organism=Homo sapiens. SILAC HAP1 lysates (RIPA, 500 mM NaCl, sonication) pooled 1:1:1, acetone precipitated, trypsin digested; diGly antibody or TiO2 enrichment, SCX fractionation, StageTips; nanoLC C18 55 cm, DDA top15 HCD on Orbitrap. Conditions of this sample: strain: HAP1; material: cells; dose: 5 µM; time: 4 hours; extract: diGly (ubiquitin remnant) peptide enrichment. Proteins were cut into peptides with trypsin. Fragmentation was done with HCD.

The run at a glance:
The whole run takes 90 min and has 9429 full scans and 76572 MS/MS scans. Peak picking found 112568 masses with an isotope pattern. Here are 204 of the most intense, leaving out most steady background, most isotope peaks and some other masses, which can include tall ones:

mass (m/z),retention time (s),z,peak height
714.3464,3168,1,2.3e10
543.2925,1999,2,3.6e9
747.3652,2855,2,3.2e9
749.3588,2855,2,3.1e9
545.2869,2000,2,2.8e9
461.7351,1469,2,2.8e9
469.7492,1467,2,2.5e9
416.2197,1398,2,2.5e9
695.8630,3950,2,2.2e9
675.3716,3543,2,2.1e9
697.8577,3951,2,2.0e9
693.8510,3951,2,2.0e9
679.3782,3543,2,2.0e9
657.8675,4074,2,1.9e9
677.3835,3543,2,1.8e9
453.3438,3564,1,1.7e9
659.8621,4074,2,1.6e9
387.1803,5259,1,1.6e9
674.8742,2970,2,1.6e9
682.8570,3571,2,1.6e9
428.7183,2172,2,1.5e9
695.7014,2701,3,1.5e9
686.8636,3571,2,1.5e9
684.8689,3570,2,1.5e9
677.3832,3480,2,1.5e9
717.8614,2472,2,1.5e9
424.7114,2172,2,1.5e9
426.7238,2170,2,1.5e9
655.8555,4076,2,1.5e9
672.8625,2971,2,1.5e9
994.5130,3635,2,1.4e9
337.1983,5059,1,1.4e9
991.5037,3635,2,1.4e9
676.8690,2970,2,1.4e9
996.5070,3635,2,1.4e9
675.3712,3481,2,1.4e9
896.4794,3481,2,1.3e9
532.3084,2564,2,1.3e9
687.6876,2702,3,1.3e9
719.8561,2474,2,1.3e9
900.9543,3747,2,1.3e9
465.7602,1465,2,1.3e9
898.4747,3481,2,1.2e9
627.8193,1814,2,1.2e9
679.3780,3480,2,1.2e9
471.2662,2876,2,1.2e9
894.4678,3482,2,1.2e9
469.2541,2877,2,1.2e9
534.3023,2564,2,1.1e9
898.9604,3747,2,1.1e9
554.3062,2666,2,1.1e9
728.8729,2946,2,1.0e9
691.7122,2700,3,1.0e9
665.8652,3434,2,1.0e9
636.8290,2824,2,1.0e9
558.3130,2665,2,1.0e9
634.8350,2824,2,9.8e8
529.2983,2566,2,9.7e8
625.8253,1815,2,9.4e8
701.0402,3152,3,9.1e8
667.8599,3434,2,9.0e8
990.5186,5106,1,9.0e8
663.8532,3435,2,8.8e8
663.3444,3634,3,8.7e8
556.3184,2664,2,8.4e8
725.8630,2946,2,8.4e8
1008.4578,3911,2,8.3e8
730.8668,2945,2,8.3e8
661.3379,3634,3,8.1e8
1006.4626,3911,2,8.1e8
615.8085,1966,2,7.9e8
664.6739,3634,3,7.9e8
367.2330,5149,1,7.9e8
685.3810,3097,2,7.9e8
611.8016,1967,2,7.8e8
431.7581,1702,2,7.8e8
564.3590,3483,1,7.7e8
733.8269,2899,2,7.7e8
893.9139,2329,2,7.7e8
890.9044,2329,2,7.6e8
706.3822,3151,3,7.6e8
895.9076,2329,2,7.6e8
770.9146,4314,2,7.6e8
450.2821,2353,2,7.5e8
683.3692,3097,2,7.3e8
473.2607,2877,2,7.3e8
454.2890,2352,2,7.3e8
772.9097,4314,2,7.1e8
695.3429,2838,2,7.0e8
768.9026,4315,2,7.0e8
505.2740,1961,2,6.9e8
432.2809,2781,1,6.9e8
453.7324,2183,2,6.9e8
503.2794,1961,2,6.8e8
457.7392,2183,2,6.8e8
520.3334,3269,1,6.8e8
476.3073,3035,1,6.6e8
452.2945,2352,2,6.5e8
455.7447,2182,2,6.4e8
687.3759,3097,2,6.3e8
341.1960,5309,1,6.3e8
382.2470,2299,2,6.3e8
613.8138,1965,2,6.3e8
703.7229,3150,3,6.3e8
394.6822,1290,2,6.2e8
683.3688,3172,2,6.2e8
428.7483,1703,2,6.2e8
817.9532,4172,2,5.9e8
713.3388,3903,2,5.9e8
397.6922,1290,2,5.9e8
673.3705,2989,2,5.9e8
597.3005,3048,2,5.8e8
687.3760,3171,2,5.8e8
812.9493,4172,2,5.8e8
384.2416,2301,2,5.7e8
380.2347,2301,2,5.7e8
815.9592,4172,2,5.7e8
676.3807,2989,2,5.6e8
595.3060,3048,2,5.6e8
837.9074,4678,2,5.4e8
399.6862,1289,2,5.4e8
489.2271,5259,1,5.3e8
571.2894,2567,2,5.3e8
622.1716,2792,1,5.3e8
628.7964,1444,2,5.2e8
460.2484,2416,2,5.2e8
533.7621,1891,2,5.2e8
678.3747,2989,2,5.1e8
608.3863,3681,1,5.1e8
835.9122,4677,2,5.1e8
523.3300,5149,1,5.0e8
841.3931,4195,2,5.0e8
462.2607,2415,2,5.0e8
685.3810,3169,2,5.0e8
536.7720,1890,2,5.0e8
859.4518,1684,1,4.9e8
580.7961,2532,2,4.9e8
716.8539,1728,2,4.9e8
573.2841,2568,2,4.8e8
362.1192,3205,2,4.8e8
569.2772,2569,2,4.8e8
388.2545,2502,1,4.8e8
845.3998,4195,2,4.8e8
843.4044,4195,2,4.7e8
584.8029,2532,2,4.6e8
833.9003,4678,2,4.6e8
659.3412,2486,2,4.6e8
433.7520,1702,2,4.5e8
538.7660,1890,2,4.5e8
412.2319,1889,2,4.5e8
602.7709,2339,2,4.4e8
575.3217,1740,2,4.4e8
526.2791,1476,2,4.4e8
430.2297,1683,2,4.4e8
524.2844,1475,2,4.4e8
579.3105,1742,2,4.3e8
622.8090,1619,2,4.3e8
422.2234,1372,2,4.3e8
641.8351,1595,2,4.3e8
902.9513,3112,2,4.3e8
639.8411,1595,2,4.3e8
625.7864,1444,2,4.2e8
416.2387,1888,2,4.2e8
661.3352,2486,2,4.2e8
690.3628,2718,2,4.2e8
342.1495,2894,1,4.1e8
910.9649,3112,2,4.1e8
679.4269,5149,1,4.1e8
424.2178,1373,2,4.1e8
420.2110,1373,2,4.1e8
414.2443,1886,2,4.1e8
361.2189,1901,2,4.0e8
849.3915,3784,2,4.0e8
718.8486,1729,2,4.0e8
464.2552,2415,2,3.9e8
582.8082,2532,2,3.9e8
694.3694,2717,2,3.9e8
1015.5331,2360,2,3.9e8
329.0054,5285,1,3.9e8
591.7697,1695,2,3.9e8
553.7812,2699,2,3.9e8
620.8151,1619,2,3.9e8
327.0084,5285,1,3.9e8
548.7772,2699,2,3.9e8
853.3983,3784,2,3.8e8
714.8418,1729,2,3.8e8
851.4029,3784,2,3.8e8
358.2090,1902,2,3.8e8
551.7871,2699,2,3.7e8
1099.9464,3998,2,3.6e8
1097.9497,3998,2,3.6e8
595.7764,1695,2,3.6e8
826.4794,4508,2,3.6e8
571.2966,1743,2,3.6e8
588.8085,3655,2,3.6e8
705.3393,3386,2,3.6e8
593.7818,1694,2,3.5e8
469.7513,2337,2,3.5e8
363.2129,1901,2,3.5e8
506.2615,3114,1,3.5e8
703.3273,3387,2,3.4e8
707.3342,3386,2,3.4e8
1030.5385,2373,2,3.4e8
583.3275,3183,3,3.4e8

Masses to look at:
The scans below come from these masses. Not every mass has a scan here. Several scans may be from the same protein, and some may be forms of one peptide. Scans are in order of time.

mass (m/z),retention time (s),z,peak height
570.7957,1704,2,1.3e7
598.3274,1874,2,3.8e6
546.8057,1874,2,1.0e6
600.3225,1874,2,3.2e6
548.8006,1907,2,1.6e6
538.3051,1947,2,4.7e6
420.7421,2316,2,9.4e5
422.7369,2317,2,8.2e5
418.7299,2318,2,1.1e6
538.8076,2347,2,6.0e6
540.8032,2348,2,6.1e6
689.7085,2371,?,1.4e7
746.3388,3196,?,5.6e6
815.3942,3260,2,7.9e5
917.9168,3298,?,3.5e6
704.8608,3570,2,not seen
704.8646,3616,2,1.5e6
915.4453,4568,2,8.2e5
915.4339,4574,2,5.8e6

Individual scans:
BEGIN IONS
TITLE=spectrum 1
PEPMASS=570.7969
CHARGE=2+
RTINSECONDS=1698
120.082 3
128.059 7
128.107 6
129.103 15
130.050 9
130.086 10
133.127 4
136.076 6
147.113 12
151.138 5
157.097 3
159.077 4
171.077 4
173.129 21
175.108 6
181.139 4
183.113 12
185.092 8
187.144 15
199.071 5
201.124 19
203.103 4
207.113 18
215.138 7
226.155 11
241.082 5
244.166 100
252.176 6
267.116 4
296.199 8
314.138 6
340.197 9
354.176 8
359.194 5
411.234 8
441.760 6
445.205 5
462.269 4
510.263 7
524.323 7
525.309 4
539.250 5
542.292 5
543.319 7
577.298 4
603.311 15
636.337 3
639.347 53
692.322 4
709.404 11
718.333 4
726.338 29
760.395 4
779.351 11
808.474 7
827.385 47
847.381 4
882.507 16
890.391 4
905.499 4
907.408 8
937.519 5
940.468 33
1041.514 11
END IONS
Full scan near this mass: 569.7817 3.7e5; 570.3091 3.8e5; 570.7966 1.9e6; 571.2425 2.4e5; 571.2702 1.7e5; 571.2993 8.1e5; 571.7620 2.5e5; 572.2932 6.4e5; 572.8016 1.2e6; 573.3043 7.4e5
Peak annotations: 147.113 -> y1, 244.166 -> y2, 359.194 -> y3, 543.319 -> y5, 882.507 -> y7, 441.760 -> y7++, 130.050 -> b1, 129.103 -> y1-H2O, 130.086 -> y1-NH3, 226.155 -> y2-H2O, 525.309 -> y5-H2O, 241.082 -> b2-H2O, 411.234 -> int PK(+114.04)A, 524.323 -> int PK(+114.04)AI, 542.292 -> int K(+114.04)AID, 639.347 -> int PK(+114.04)AID
Shortlist:
1) (+42.01)-SEPK(+114.04)AIDPK, probability 0.99
Protein: Protein phosphatase 3 catalytic subunit alpha (PPP3CA, Q08209)
Further peaks fit a co-eluting peptide: SFQSDDSSLR (2+), giving 462.269 -> y4, 577.298 -> y5, 692.322 -> y6, 779.351 -> y7, 907.408 -> y8

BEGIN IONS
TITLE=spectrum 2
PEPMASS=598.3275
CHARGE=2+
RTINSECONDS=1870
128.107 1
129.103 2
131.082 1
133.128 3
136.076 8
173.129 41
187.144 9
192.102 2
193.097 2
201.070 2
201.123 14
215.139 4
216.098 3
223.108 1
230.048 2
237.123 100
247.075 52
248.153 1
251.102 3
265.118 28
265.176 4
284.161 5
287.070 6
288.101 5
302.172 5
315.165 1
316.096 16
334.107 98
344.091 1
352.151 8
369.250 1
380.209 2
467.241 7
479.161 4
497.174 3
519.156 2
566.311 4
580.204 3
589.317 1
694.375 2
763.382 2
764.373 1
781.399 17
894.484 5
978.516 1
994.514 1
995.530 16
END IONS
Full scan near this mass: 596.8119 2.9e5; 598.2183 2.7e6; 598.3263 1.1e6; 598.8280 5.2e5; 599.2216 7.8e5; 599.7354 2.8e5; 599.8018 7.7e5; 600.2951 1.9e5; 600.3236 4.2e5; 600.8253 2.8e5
Peak annotations: 380.209 -> y3, 467.241 -> y4, 566.311 -> y5, 694.375 -> y6, 781.399 -> y7, 894.484 -> y8, 995.530 -> y9, 201.123 -> b2, 302.172 -> b3, 133.128 -> y1-H2O, 248.153 -> y2-NH3, 763.382 -> y7-H2O, 764.373 -> y7-NH3, 978.516 -> y9-NH3, 284.161 -> b3-H2O, 173.129 -> a2, 589.317 -> prec-H2O++, 315.165 -> int SQV
Shortlist:
1) TVTISQVSDNK(+4.03), probability 0.99
Protein: SH3 domain-containing kinase-binding protein 1 (SH3KBP1, Q96B97)

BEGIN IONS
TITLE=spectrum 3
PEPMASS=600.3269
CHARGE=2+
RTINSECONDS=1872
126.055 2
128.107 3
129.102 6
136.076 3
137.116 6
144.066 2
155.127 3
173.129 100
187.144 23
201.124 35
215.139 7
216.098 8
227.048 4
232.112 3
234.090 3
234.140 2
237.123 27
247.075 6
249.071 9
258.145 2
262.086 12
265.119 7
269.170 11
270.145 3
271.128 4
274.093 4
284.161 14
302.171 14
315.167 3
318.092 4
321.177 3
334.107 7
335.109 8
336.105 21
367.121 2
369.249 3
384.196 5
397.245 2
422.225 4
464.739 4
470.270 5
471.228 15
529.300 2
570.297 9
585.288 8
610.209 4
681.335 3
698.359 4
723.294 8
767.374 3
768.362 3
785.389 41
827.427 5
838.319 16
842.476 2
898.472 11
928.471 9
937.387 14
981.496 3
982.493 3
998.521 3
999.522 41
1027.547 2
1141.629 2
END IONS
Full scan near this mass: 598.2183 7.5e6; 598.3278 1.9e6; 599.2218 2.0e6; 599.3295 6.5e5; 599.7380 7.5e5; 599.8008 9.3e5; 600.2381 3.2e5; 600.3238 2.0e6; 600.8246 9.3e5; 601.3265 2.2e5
Relative to scan 2, the neutral mass is about 4.00 Da heavier. Shared peaks include that scan's b2 and b3. Moved by the same mass: scan 2's y4 to 471.228, y5 to 570.297, y6 to 698.359, y7 to 785.389, y8 to 898.472.
Peak annotations: 155.127 -> y1, 269.170 -> y2, 384.196 -> y3, 471.228 -> y4, 570.297 -> y5, 698.359 -> y6, 785.389 -> y7, 898.472 -> y8, 999.522 -> y9, 201.124 -> b2, 302.171 -> b3, 137.116 -> y1-H2O, 681.335 -> y6-NH3, 767.374 -> y7-H2O, 768.362 -> y7-NH3, 982.493 -> y9-NH3, 284.161 -> b3-H2O, 397.245 -> b4-H2O, 173.129 -> a2, 187.144 -> int TI-CO, 215.139 -> int TI, 216.098 -> int SQ, 315.167 -> int SQV
Shortlist:
1) TVTISQVSDNK(+8.01), probability 0.90
Protein: SH3 domain-containing kinase-binding protein 1 (SH3KBP1, Q96B97)

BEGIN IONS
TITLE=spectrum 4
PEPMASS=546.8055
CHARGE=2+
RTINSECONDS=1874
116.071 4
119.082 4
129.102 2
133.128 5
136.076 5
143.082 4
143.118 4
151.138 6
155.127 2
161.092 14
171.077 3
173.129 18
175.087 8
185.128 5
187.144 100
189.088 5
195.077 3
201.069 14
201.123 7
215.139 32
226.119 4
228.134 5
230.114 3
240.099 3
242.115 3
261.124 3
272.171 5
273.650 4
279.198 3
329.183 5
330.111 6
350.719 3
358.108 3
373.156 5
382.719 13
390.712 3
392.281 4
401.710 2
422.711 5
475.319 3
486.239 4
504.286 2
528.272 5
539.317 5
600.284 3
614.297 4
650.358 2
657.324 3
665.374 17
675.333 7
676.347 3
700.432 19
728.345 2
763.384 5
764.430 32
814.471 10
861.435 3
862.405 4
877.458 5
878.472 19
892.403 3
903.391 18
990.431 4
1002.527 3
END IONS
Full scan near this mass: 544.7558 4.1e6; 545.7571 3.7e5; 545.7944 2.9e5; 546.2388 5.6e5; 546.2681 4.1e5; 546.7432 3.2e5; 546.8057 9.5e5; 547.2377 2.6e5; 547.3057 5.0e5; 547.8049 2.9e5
Peak annotations: 151.138 -> y1, 279.198 -> y2, 392.281 -> y3, 539.317 -> y4, 764.430 -> y6, 382.719 -> y6++, 878.472 -> y7, 215.139 -> b2, 329.183 -> b3, 133.128 -> y1-H2O, 475.319 -> y4-CH4SO, 700.432 -> y6-CH4SO, 350.719 -> y6-CH4SO++, 814.471 -> y7-CH4SO, 187.144 -> a2, 226.119 -> int PQ, 228.134 -> int LN, 373.156 -> int PQM(+15.99), 486.239 -> int PQM(+15.99)L, 614.297 -> int PQM(+15.99)LQ
Shortlist:
1) TLNPQM(+15.99)LQK(+4.03), probability 0.99
Protein: Protein SDA1 homolog (SDAD1, Q9NVU7)

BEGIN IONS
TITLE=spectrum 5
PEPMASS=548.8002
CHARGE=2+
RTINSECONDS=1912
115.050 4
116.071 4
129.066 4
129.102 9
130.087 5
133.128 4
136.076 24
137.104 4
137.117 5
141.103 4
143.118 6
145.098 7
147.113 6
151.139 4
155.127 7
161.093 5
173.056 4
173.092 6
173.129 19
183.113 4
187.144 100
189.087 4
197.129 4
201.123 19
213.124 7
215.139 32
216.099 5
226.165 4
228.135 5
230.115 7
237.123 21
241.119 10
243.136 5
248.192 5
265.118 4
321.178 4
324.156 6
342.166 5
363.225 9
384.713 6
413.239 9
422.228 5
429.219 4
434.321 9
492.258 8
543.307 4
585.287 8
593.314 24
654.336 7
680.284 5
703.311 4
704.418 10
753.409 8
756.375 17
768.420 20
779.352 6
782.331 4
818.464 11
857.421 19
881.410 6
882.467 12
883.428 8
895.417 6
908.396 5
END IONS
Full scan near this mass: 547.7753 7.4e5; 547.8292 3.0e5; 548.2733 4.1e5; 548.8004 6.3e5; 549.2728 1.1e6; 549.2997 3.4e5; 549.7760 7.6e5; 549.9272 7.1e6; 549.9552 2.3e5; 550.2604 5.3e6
Relative to scan 4, this peptide measures about 3.99 Da heavier. The peaks in common include scan 4's b2. Moved by the same mass, divided by the ion's charge: that scan's y1 to 155.127, y4 to 543.307, y6 to 768.420, y6++ to 384.713, y7 to 882.467.
Peak annotations: 155.127 -> y1, 543.307 -> y4, 768.420 -> y6, 384.713 -> y6++, 882.467 -> y7, 215.139 -> b2, 137.117 -> y1-H2O, 654.336 -> y5-NH3, 704.418 -> y6-CH4SO, 818.464 -> y7-CH4SO, 197.129 -> b2-H2O, 187.144 -> a2
Shortlist:
1) TLNPQM(+15.99)LQK(+8.01), probability 0.98
Protein: Protein SDA1 homolog (SDAD1, Q9NVU7)

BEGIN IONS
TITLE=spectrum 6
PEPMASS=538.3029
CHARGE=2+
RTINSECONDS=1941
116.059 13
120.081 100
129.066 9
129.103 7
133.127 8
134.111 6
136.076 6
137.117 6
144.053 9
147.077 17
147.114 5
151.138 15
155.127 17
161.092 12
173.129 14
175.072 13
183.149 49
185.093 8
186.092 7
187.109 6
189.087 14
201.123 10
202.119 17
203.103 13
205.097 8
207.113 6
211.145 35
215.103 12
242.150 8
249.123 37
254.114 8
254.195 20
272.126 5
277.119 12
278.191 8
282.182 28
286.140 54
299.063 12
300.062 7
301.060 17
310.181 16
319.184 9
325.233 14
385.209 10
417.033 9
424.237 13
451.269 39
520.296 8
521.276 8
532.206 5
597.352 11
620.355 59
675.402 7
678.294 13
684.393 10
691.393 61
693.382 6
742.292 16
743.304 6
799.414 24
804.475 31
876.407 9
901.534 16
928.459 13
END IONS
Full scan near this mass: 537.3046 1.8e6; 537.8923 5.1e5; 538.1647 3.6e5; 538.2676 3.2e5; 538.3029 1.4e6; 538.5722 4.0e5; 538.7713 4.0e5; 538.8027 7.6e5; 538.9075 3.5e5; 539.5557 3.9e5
Peak annotations: 151.138 -> y1, 424.237 -> y4, 620.355 -> y6, 691.393 -> y7, 804.475 -> y8, 901.534 -> y9, 451.269 -> y9++, 175.072 -> b2, 272.126 -> b3, 385.209 -> b4, 133.127 -> y1-H2O, 134.111 -> y1-NH3, 254.114 -> b3-H2O, 147.077 -> a2, 282.182 -> int PLA
Shortlist:
1) SSPLAPVSGEK(+4.03), probability 0.99
Protein: Lipase maturation factor 2 (LMF2, Q9BU23)

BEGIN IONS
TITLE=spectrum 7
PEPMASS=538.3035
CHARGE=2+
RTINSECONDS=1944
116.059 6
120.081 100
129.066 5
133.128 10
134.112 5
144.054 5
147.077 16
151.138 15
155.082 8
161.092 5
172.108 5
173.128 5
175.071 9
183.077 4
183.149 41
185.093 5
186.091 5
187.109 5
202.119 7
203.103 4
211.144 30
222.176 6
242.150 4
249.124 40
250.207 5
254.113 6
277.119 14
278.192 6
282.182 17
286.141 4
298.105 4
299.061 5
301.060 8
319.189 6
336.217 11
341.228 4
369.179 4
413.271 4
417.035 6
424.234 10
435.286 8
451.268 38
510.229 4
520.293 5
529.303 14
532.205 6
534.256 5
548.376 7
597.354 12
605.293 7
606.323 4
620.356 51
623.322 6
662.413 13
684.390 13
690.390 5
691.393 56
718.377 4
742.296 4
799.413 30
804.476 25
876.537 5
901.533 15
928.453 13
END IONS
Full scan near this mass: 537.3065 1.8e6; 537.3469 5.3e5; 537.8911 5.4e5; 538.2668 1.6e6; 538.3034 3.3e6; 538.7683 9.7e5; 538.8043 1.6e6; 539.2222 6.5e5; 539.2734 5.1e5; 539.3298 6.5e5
Same precursor as scan 6 and at about the same time. Shared peaks include scan 6's b2, y1, y4, y6, y7, y8, y9 and y9++.
Peak annotations: 151.138 -> y1, 424.234 -> y4, 620.356 -> y6, 691.393 -> y7, 804.476 -> y8, 901.533 -> y9, 451.268 -> y9++, 175.071 -> b2, 133.128 -> y1-H2O, 134.112 -> y1-NH3, 319.189 -> y3-H2O, 254.113 -> b3-H2O, 147.077 -> a2, 282.182 -> int PLA
Shortlist:
1) SSPLAPVSGEK(+4.03), probability 0.99
Protein: Lipase maturation factor 2 (LMF2, Q9BU23)

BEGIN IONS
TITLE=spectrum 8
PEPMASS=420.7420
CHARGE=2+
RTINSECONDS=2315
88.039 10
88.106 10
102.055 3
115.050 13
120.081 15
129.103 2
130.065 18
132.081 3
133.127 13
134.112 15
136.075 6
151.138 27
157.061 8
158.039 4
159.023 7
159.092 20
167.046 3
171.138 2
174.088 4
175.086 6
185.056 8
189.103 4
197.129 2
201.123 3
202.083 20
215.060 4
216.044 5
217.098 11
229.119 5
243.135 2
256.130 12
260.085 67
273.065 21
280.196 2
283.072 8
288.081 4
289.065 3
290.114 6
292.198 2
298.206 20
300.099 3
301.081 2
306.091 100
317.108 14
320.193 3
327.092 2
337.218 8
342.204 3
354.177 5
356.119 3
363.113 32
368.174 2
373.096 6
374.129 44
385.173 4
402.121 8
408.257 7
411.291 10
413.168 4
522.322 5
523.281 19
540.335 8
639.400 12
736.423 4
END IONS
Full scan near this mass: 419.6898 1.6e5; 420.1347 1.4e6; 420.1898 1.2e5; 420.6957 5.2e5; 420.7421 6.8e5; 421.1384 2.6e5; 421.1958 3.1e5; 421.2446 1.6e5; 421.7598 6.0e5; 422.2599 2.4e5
Peak annotations: 151.138 -> y1, 298.206 -> y2, 411.291 -> y3, 540.335 -> y4, 639.400 -> y5, 202.083 -> b2, 133.127 -> y1-H2O, 134.112 -> y1-NH3, 280.196 -> y2-H2O, 522.322 -> y4-H2O, 736.423 -> y6-NH3, 185.056 -> b2-NH3, 413.168 -> b4-NH3, 174.088 -> a2, 342.204 -> int VEI, 102.055 -> E immonium, 120.081 -> F immonium
Shortlist:
1) SNVEIFK(+4.03), probability 0.99
Protein: Protein SDA1 homolog (SDAD1, Q9NVU7)

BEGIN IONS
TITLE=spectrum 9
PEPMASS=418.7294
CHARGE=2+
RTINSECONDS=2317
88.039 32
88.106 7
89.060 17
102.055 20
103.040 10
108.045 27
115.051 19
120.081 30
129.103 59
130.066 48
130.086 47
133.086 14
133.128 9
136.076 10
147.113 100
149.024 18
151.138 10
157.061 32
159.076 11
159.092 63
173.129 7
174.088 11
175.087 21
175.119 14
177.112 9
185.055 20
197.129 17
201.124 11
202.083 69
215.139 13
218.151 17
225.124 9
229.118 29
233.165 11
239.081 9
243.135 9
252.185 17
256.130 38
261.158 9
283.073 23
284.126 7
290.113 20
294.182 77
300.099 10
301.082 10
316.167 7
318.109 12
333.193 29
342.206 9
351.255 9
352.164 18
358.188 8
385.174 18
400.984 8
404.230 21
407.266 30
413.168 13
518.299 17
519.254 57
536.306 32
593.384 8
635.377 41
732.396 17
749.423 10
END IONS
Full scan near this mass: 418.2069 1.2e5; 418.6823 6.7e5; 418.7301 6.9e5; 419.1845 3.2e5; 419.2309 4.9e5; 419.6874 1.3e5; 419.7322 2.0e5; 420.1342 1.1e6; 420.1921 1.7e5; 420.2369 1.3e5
Against scan 8, this peptide measures about 4.03 Da lighter. Recurring here: scan 8's b2. Moved by the same mass: scan 8's y1 to 147.113, y2 to 294.182, y3 to 407.266, y4 to 536.306, y5 to 635.377.
Peak annotations: 147.113 -> y1, 294.182 -> y2, 407.266 -> y3, 536.306 -> y4, 635.377 -> y5, 749.423 -> y6, 202.083 -> b2, 129.103 -> y1-H2O, 130.086 -> y1-NH3, 518.299 -> y4-H2O, 732.396 -> y6-NH3, 185.055 -> b2-NH3, 284.126 -> b3-NH3, 413.168 -> b4-NH3, 174.088 -> a2, 342.206 -> int VEI, 102.055 -> E immonium, 120.081 -> F immonium
Shortlist:
1) SNVEIFK, probability 0.99
Protein: Protein SDA1 homolog (SDAD1, Q9NVU7)

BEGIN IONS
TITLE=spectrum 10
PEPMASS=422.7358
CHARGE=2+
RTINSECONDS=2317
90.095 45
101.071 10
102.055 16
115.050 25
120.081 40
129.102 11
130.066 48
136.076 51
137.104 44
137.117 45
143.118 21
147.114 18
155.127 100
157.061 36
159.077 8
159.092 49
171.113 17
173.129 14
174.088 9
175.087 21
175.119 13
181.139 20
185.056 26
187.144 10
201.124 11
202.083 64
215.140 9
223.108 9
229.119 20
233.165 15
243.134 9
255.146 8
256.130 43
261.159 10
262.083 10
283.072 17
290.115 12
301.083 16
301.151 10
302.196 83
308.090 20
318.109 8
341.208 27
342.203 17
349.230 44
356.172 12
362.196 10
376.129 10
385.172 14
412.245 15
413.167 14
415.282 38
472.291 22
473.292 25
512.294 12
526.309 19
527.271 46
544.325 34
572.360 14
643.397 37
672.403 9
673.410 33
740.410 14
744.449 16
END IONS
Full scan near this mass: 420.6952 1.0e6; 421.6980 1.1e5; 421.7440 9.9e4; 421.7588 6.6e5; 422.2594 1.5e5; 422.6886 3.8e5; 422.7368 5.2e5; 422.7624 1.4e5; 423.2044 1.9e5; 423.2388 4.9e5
Compared with scan 9, the neutral mass is about 8.01 Da heavier. Recurring here: scan 9's b2. Shifted by that mass: scan 9's y1 to 155.127, y2 to 302.196, y3 to 415.282, y4 to 544.325, y5 to 643.397.
Peak annotations: 155.127 -> y1, 302.196 -> y2, 415.282 -> y3, 544.325 -> y4, 643.397 -> y5, 202.083 -> b2, 301.151 -> b3, 137.117 -> y1-H2O, 526.309 -> y4-H2O, 740.410 -> y6-NH3, 185.056 -> b2-NH3, 413.167 -> b4-NH3, 174.088 -> a2, 342.203 -> int VEI, 102.055 -> E immonium, 120.081 -> F immonium
Shortlist:
1) SNVEIFK(+8.01), probability 0.99
Protein: Protein SDA1 homolog (SDAD1, Q9NVU7)

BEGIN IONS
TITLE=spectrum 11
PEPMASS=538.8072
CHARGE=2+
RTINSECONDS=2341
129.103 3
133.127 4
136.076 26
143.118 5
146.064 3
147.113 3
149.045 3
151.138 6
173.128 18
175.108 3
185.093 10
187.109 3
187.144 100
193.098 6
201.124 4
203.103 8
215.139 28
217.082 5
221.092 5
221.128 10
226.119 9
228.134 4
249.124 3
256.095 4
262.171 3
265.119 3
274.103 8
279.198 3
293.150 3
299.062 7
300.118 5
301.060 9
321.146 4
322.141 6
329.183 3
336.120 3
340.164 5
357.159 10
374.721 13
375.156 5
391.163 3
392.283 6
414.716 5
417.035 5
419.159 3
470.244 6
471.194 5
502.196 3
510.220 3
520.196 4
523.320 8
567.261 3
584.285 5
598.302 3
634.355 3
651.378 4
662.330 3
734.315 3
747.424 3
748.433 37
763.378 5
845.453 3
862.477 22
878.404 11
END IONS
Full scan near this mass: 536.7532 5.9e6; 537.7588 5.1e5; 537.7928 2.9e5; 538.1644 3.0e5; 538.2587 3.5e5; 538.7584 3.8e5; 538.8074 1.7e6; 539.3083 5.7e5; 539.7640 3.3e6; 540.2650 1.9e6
Against scan 4, the neutral mass is about 16.00 Da lighter. Shared peaks include that scan's b2, b3, y1, y2 and y3. Moved by the same mass, divided by the ion's charge: scan 4's y4 to 523.320, y6 to 748.433, y6++ to 374.721, y7 to 862.477.
Peak annotations: 151.138 -> y1, 279.198 -> y2, 392.283 -> y3, 523.320 -> y4, 651.378 -> y5, 748.433 -> y6, 374.721 -> y6++, 862.477 -> y7, 215.139 -> b2, 329.183 -> b3, 133.127 -> y1-H2O, 262.171 -> y2-NH3, 634.355 -> y5-NH3, 845.453 -> y7-NH3, 187.144 -> a2, 226.119 -> int PQ, 228.134 -> int LN, 340.164 -> int NPQ, 357.159 -> int PQM, 470.244 -> int PQML, 598.302 -> int PQMLQ
Shortlist:
1) TLNPQMLQK(+4.03), probability 0.99
Protein: Protein SDA1 homolog (SDAD1, Q9NVU7)

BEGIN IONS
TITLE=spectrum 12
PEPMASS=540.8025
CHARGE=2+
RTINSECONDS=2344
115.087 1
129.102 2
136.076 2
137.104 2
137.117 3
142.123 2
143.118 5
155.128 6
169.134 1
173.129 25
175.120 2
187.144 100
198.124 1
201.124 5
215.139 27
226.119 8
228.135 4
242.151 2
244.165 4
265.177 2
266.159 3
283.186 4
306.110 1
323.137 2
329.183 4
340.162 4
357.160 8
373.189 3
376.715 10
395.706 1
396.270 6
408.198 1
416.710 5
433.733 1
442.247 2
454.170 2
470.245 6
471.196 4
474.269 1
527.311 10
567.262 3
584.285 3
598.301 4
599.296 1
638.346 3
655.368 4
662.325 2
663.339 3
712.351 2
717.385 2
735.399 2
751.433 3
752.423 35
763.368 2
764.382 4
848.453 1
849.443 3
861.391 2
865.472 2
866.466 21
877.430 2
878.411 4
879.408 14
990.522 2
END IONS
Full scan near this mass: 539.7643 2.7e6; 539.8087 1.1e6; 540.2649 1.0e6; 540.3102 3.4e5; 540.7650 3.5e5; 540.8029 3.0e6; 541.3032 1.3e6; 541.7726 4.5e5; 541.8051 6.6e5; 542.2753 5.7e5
Relative to scan 5, the neutral mass is about 16.00 Da lighter. Shared peaks include that scan's b2 and y1. Moved by the same mass, divided by the ion's charge: that scan's y4 to 527.311, y6 to 752.423, y6++ to 376.715, y7 to 866.466.
Peak annotations: 155.128 -> y1, 283.186 -> y2, 396.270 -> y3, 527.311 -> y4, 655.368 -> y5, 752.423 -> y6, 376.715 -> y6++, 866.466 -> y7, 433.733 -> y7++, 215.139 -> b2, 329.183 -> b3, 137.117 -> y1-H2O, 265.177 -> y2-H2O, 266.159 -> y2-NH3, 638.346 -> y5-NH3, 735.399 -> y6-NH3, 849.443 -> y7-NH3, 187.144 -> a2, 198.124 -> int PQ-CO, 226.119 -> int PQ, 228.135 -> int LN, 242.151 -> int LQ, 340.162 -> int NPQ, 357.160 -> int PQM, 373.189 -> int QML, 470.245 -> int PQML, 598.301 -> int PQMLQ
Shortlist:
1) TLNPQMLQK(+8.01), probability 0.99
Protein: Protein SDA1 homolog (SDAD1, Q9NVU7)

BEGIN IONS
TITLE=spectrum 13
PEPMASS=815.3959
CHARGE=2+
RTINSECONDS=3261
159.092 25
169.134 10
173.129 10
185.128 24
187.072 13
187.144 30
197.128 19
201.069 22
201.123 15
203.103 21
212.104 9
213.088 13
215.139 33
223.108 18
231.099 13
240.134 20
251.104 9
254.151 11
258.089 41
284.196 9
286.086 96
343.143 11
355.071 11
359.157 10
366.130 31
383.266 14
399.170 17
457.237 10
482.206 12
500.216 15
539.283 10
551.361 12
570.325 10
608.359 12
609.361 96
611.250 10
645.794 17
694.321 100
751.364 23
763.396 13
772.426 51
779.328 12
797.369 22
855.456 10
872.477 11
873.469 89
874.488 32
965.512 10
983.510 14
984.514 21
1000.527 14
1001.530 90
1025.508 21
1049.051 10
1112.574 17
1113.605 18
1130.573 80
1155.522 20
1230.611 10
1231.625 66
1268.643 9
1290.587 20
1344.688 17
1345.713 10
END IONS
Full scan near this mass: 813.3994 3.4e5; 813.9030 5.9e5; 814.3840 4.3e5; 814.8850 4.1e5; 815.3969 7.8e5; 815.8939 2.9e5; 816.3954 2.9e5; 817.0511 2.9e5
Peak annotations: 185.128 -> y1, 284.196 -> y2, 383.266 -> y3, 609.361 -> y5, 772.426 -> y6, 873.469 -> y7, 1001.530 -> y8, 1130.573 -> y9, 1231.625 -> y10, 1344.688 -> y11, 286.086 -> b2, 399.170 -> b3, 500.216 -> b4, 855.456 -> y7-H2O, 983.510 -> y8-H2O, 984.514 -> y8-NH3, 1112.574 -> y9-H2O, 482.206 -> b4-H2O, 611.250 -> b5-H2O, 258.089 -> a2, 187.144 -> int LT-CO, 197.128 -> int LT-H2O, 203.103 -> int TE-CO, 213.088 -> int TE-H2O, 215.139 -> int LT, 231.099 -> int TE, 359.157 -> int TEQ
Shortlist:
1) GC[+125.0477]LTEQTYPEVVR[+10.0083], probability 0.90
Protein: Serine/threonine-protein phosphatase 2A 56 kDa regulatory subunit epsilon isoform (PPP2R5E, Q16537)

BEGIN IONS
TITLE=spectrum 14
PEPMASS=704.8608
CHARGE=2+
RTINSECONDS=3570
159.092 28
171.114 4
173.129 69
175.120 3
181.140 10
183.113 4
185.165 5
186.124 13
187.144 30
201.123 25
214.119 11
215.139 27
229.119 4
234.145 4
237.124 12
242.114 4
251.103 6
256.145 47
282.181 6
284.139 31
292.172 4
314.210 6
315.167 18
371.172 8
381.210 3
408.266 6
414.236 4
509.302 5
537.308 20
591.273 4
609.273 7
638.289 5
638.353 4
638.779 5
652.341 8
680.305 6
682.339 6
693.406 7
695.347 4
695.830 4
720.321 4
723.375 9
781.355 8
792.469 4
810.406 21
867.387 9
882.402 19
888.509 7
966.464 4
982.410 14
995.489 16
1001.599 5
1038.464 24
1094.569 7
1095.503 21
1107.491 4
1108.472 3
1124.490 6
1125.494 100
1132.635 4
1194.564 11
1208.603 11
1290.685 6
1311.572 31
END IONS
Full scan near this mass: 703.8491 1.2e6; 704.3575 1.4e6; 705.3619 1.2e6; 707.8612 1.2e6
Peak annotations: 234.145 -> y2, 381.210 -> y3, 609.273 -> y4, 680.305 -> y5, 781.355 -> y6, 882.402 -> y7, 995.489 -> y8, 1094.569 -> y9, 1208.603 -> y10, 201.123 -> b2, 315.167 -> b3, 414.236 -> b4, 183.113 -> b2-H2O, 509.302 -> b5-H2O, 173.129 -> a2, 314.210 -> int VIT
Shortlist:
1) TVNVITTAC[+125.0477]FSK, probability 0.90
Protein: Protein SDA1 homolog (SDAD1, Q9NVU7)

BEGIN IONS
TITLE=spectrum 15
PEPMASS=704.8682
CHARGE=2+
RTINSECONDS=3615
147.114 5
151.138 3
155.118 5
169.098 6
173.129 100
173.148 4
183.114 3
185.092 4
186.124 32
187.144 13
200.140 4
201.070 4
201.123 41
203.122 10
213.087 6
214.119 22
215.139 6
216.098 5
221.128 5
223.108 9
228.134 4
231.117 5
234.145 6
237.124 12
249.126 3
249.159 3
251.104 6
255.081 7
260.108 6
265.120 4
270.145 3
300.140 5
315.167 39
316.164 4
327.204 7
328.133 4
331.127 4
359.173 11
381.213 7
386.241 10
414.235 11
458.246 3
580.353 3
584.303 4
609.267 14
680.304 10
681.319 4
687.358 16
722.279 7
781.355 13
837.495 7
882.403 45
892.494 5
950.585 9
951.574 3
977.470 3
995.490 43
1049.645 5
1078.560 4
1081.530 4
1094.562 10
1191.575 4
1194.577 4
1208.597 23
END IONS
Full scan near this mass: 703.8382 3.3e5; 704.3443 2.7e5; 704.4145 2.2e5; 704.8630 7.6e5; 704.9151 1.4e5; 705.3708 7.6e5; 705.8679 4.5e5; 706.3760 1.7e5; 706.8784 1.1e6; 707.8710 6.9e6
Same precursor as scan 14. The peaks in common include scan 14's y3, y4, y5, y6, y7, y8, y9 and y10.
Peak annotations: 147.114 -> y1, 234.145 -> y2, 381.213 -> y3, 609.267 -> y4, 680.304 -> y5, 781.355 -> y6, 882.403 -> y7, 995.490 -> y8, 1094.562 -> y9, 1208.597 -> y10, 201.123 -> b2, 315.167 -> b3, 414.235 -> b4, 977.470 -> y8-H2O, 1191.575 -> y10-NH3, 183.114 -> b2-H2O, 173.129 -> a2, 386.241 -> a4, 186.124 -> int VN-CO, 187.144 -> int IT-CO, 214.119 -> int VN, 215.139 -> int IT, 327.204 -> int NVI
Shortlist:
1) TVNVITTAC[+125.0477]FSK, probability 0.90
Protein: Protein SDA1 homolog (SDAD1, Q9NVU7)

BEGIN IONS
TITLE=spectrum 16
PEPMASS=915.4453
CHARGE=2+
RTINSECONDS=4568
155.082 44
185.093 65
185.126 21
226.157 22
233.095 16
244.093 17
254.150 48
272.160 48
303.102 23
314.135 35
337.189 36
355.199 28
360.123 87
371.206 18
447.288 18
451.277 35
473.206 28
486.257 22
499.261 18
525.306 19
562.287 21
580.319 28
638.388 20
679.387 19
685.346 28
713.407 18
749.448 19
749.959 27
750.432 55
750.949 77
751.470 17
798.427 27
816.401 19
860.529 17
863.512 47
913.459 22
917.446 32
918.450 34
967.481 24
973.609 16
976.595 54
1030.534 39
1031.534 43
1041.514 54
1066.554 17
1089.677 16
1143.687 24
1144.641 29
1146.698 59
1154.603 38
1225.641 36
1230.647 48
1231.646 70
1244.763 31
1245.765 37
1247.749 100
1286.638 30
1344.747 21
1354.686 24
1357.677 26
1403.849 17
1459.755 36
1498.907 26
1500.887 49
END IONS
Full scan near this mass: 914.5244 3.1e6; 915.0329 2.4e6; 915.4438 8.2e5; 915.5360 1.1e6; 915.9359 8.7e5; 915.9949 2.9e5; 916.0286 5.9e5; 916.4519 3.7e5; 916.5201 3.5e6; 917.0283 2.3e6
Peak annotations: 562.287 -> y6, 967.481 -> y8, 1066.554 -> y9, 1286.638 -> y11, 1357.677 -> y12, 303.102 -> b2, 360.123 -> b3, 473.206 -> b4
Shortlist:
1) (+42.01)-MEGLAGYVYK(+114.04)AASEGK, probability 0.50
2) (+42.01)-MEGLAGYVYKAASEGK(+114.04), probability 0.40
The fragments leave the site open.
Protein: Protein fem-1 homolog B (FEM1B, Q9UK73)

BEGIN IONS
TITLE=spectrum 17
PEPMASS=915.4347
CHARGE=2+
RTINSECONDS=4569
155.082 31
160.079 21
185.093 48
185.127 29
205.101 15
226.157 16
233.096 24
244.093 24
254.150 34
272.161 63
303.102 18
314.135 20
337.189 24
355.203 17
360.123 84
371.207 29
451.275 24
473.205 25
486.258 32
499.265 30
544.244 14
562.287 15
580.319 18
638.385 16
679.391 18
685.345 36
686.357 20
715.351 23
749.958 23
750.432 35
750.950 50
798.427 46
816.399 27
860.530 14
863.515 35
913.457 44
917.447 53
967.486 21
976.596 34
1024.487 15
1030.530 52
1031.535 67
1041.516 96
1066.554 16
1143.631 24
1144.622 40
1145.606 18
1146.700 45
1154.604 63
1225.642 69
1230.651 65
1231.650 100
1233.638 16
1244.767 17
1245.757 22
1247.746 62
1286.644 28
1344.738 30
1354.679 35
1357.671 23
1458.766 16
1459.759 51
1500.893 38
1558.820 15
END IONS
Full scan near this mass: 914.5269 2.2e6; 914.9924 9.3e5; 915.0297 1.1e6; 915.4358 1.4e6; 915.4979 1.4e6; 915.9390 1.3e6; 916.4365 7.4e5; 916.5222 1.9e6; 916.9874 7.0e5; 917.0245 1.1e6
Peak annotations: 562.287 -> y6, 967.486 -> y8, 1066.554 -> y9, 1286.644 -> y11, 1357.671 -> y12, 303.102 -> b2, 360.123 -> b3, 473.205 -> b4, 544.244 -> b5
Shortlist:
1) (+42.01)-MEGLAGYVYK(+114.04)AASEGK, probability 0.65
2) (+42.01)-MEGLAGYVYKAASEGK(+114.04), probability 0.20
The fragments leave the site open.
Protein: Protein fem-1 homolog B (FEM1B, Q9UK73)

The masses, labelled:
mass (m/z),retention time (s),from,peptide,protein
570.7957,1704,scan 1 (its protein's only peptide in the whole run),(+42.01)-SEPK(+114.04)AIDPK,PPP3CA (rests on one peptide)
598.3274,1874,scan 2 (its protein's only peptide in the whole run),TVTISQVSDNK(+4.03),SH3KBP1 (rests on one peptide)
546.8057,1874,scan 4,TLNPQM(+15.99)LQK(+4.03),SDAD1
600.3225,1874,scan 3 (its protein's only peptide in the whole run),TVTISQVSDNK(+8.01),SH3KBP1 (rests on one peptide)
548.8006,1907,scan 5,TLNPQM(+15.99)LQK(+8.01),SDAD1
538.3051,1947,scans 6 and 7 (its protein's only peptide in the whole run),SSPLAPVSGEK(+4.03),LMF2 (rests on one peptide)
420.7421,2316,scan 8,SNVEIFK(+4.03),SDAD1
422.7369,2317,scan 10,SNVEIFK(+8.01),SDAD1
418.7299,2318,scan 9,SNVEIFK,SDAD1
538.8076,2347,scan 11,TLNPQMLQK(+4.03),SDAD1
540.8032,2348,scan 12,TLNPQMLQK(+8.01),SDAD1
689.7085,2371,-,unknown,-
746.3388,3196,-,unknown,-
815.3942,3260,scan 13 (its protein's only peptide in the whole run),GC[+125.0477]LTEQTYPEVVR[+10.0083],PPP2R5E (rests on one peptide)
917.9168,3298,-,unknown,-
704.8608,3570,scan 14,TVNVITTAC[+125.0477]FSK,SDAD1
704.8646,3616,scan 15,TVNVITTAC[+125.0477]FSK,SDAD1
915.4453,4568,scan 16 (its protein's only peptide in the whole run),(+42.01)-MEGLAGYVYK(+114.04)AASEGK (site uncertain),FEM1B (rests on one peptide)
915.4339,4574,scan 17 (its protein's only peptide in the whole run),(+42.01)-MEGLAGYVYK(+114.04)AASEGK (site uncertain),FEM1B (rests on one peptide)

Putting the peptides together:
- Scans 4, 5, 8, 9, 10, 11, 12, 14 and 15: 3 peptides of Protein SDA1 homolog (SDAD1, Q9NVU7). These scans cover residues 40-46, 198-209 and 441-449 of its 687 residues.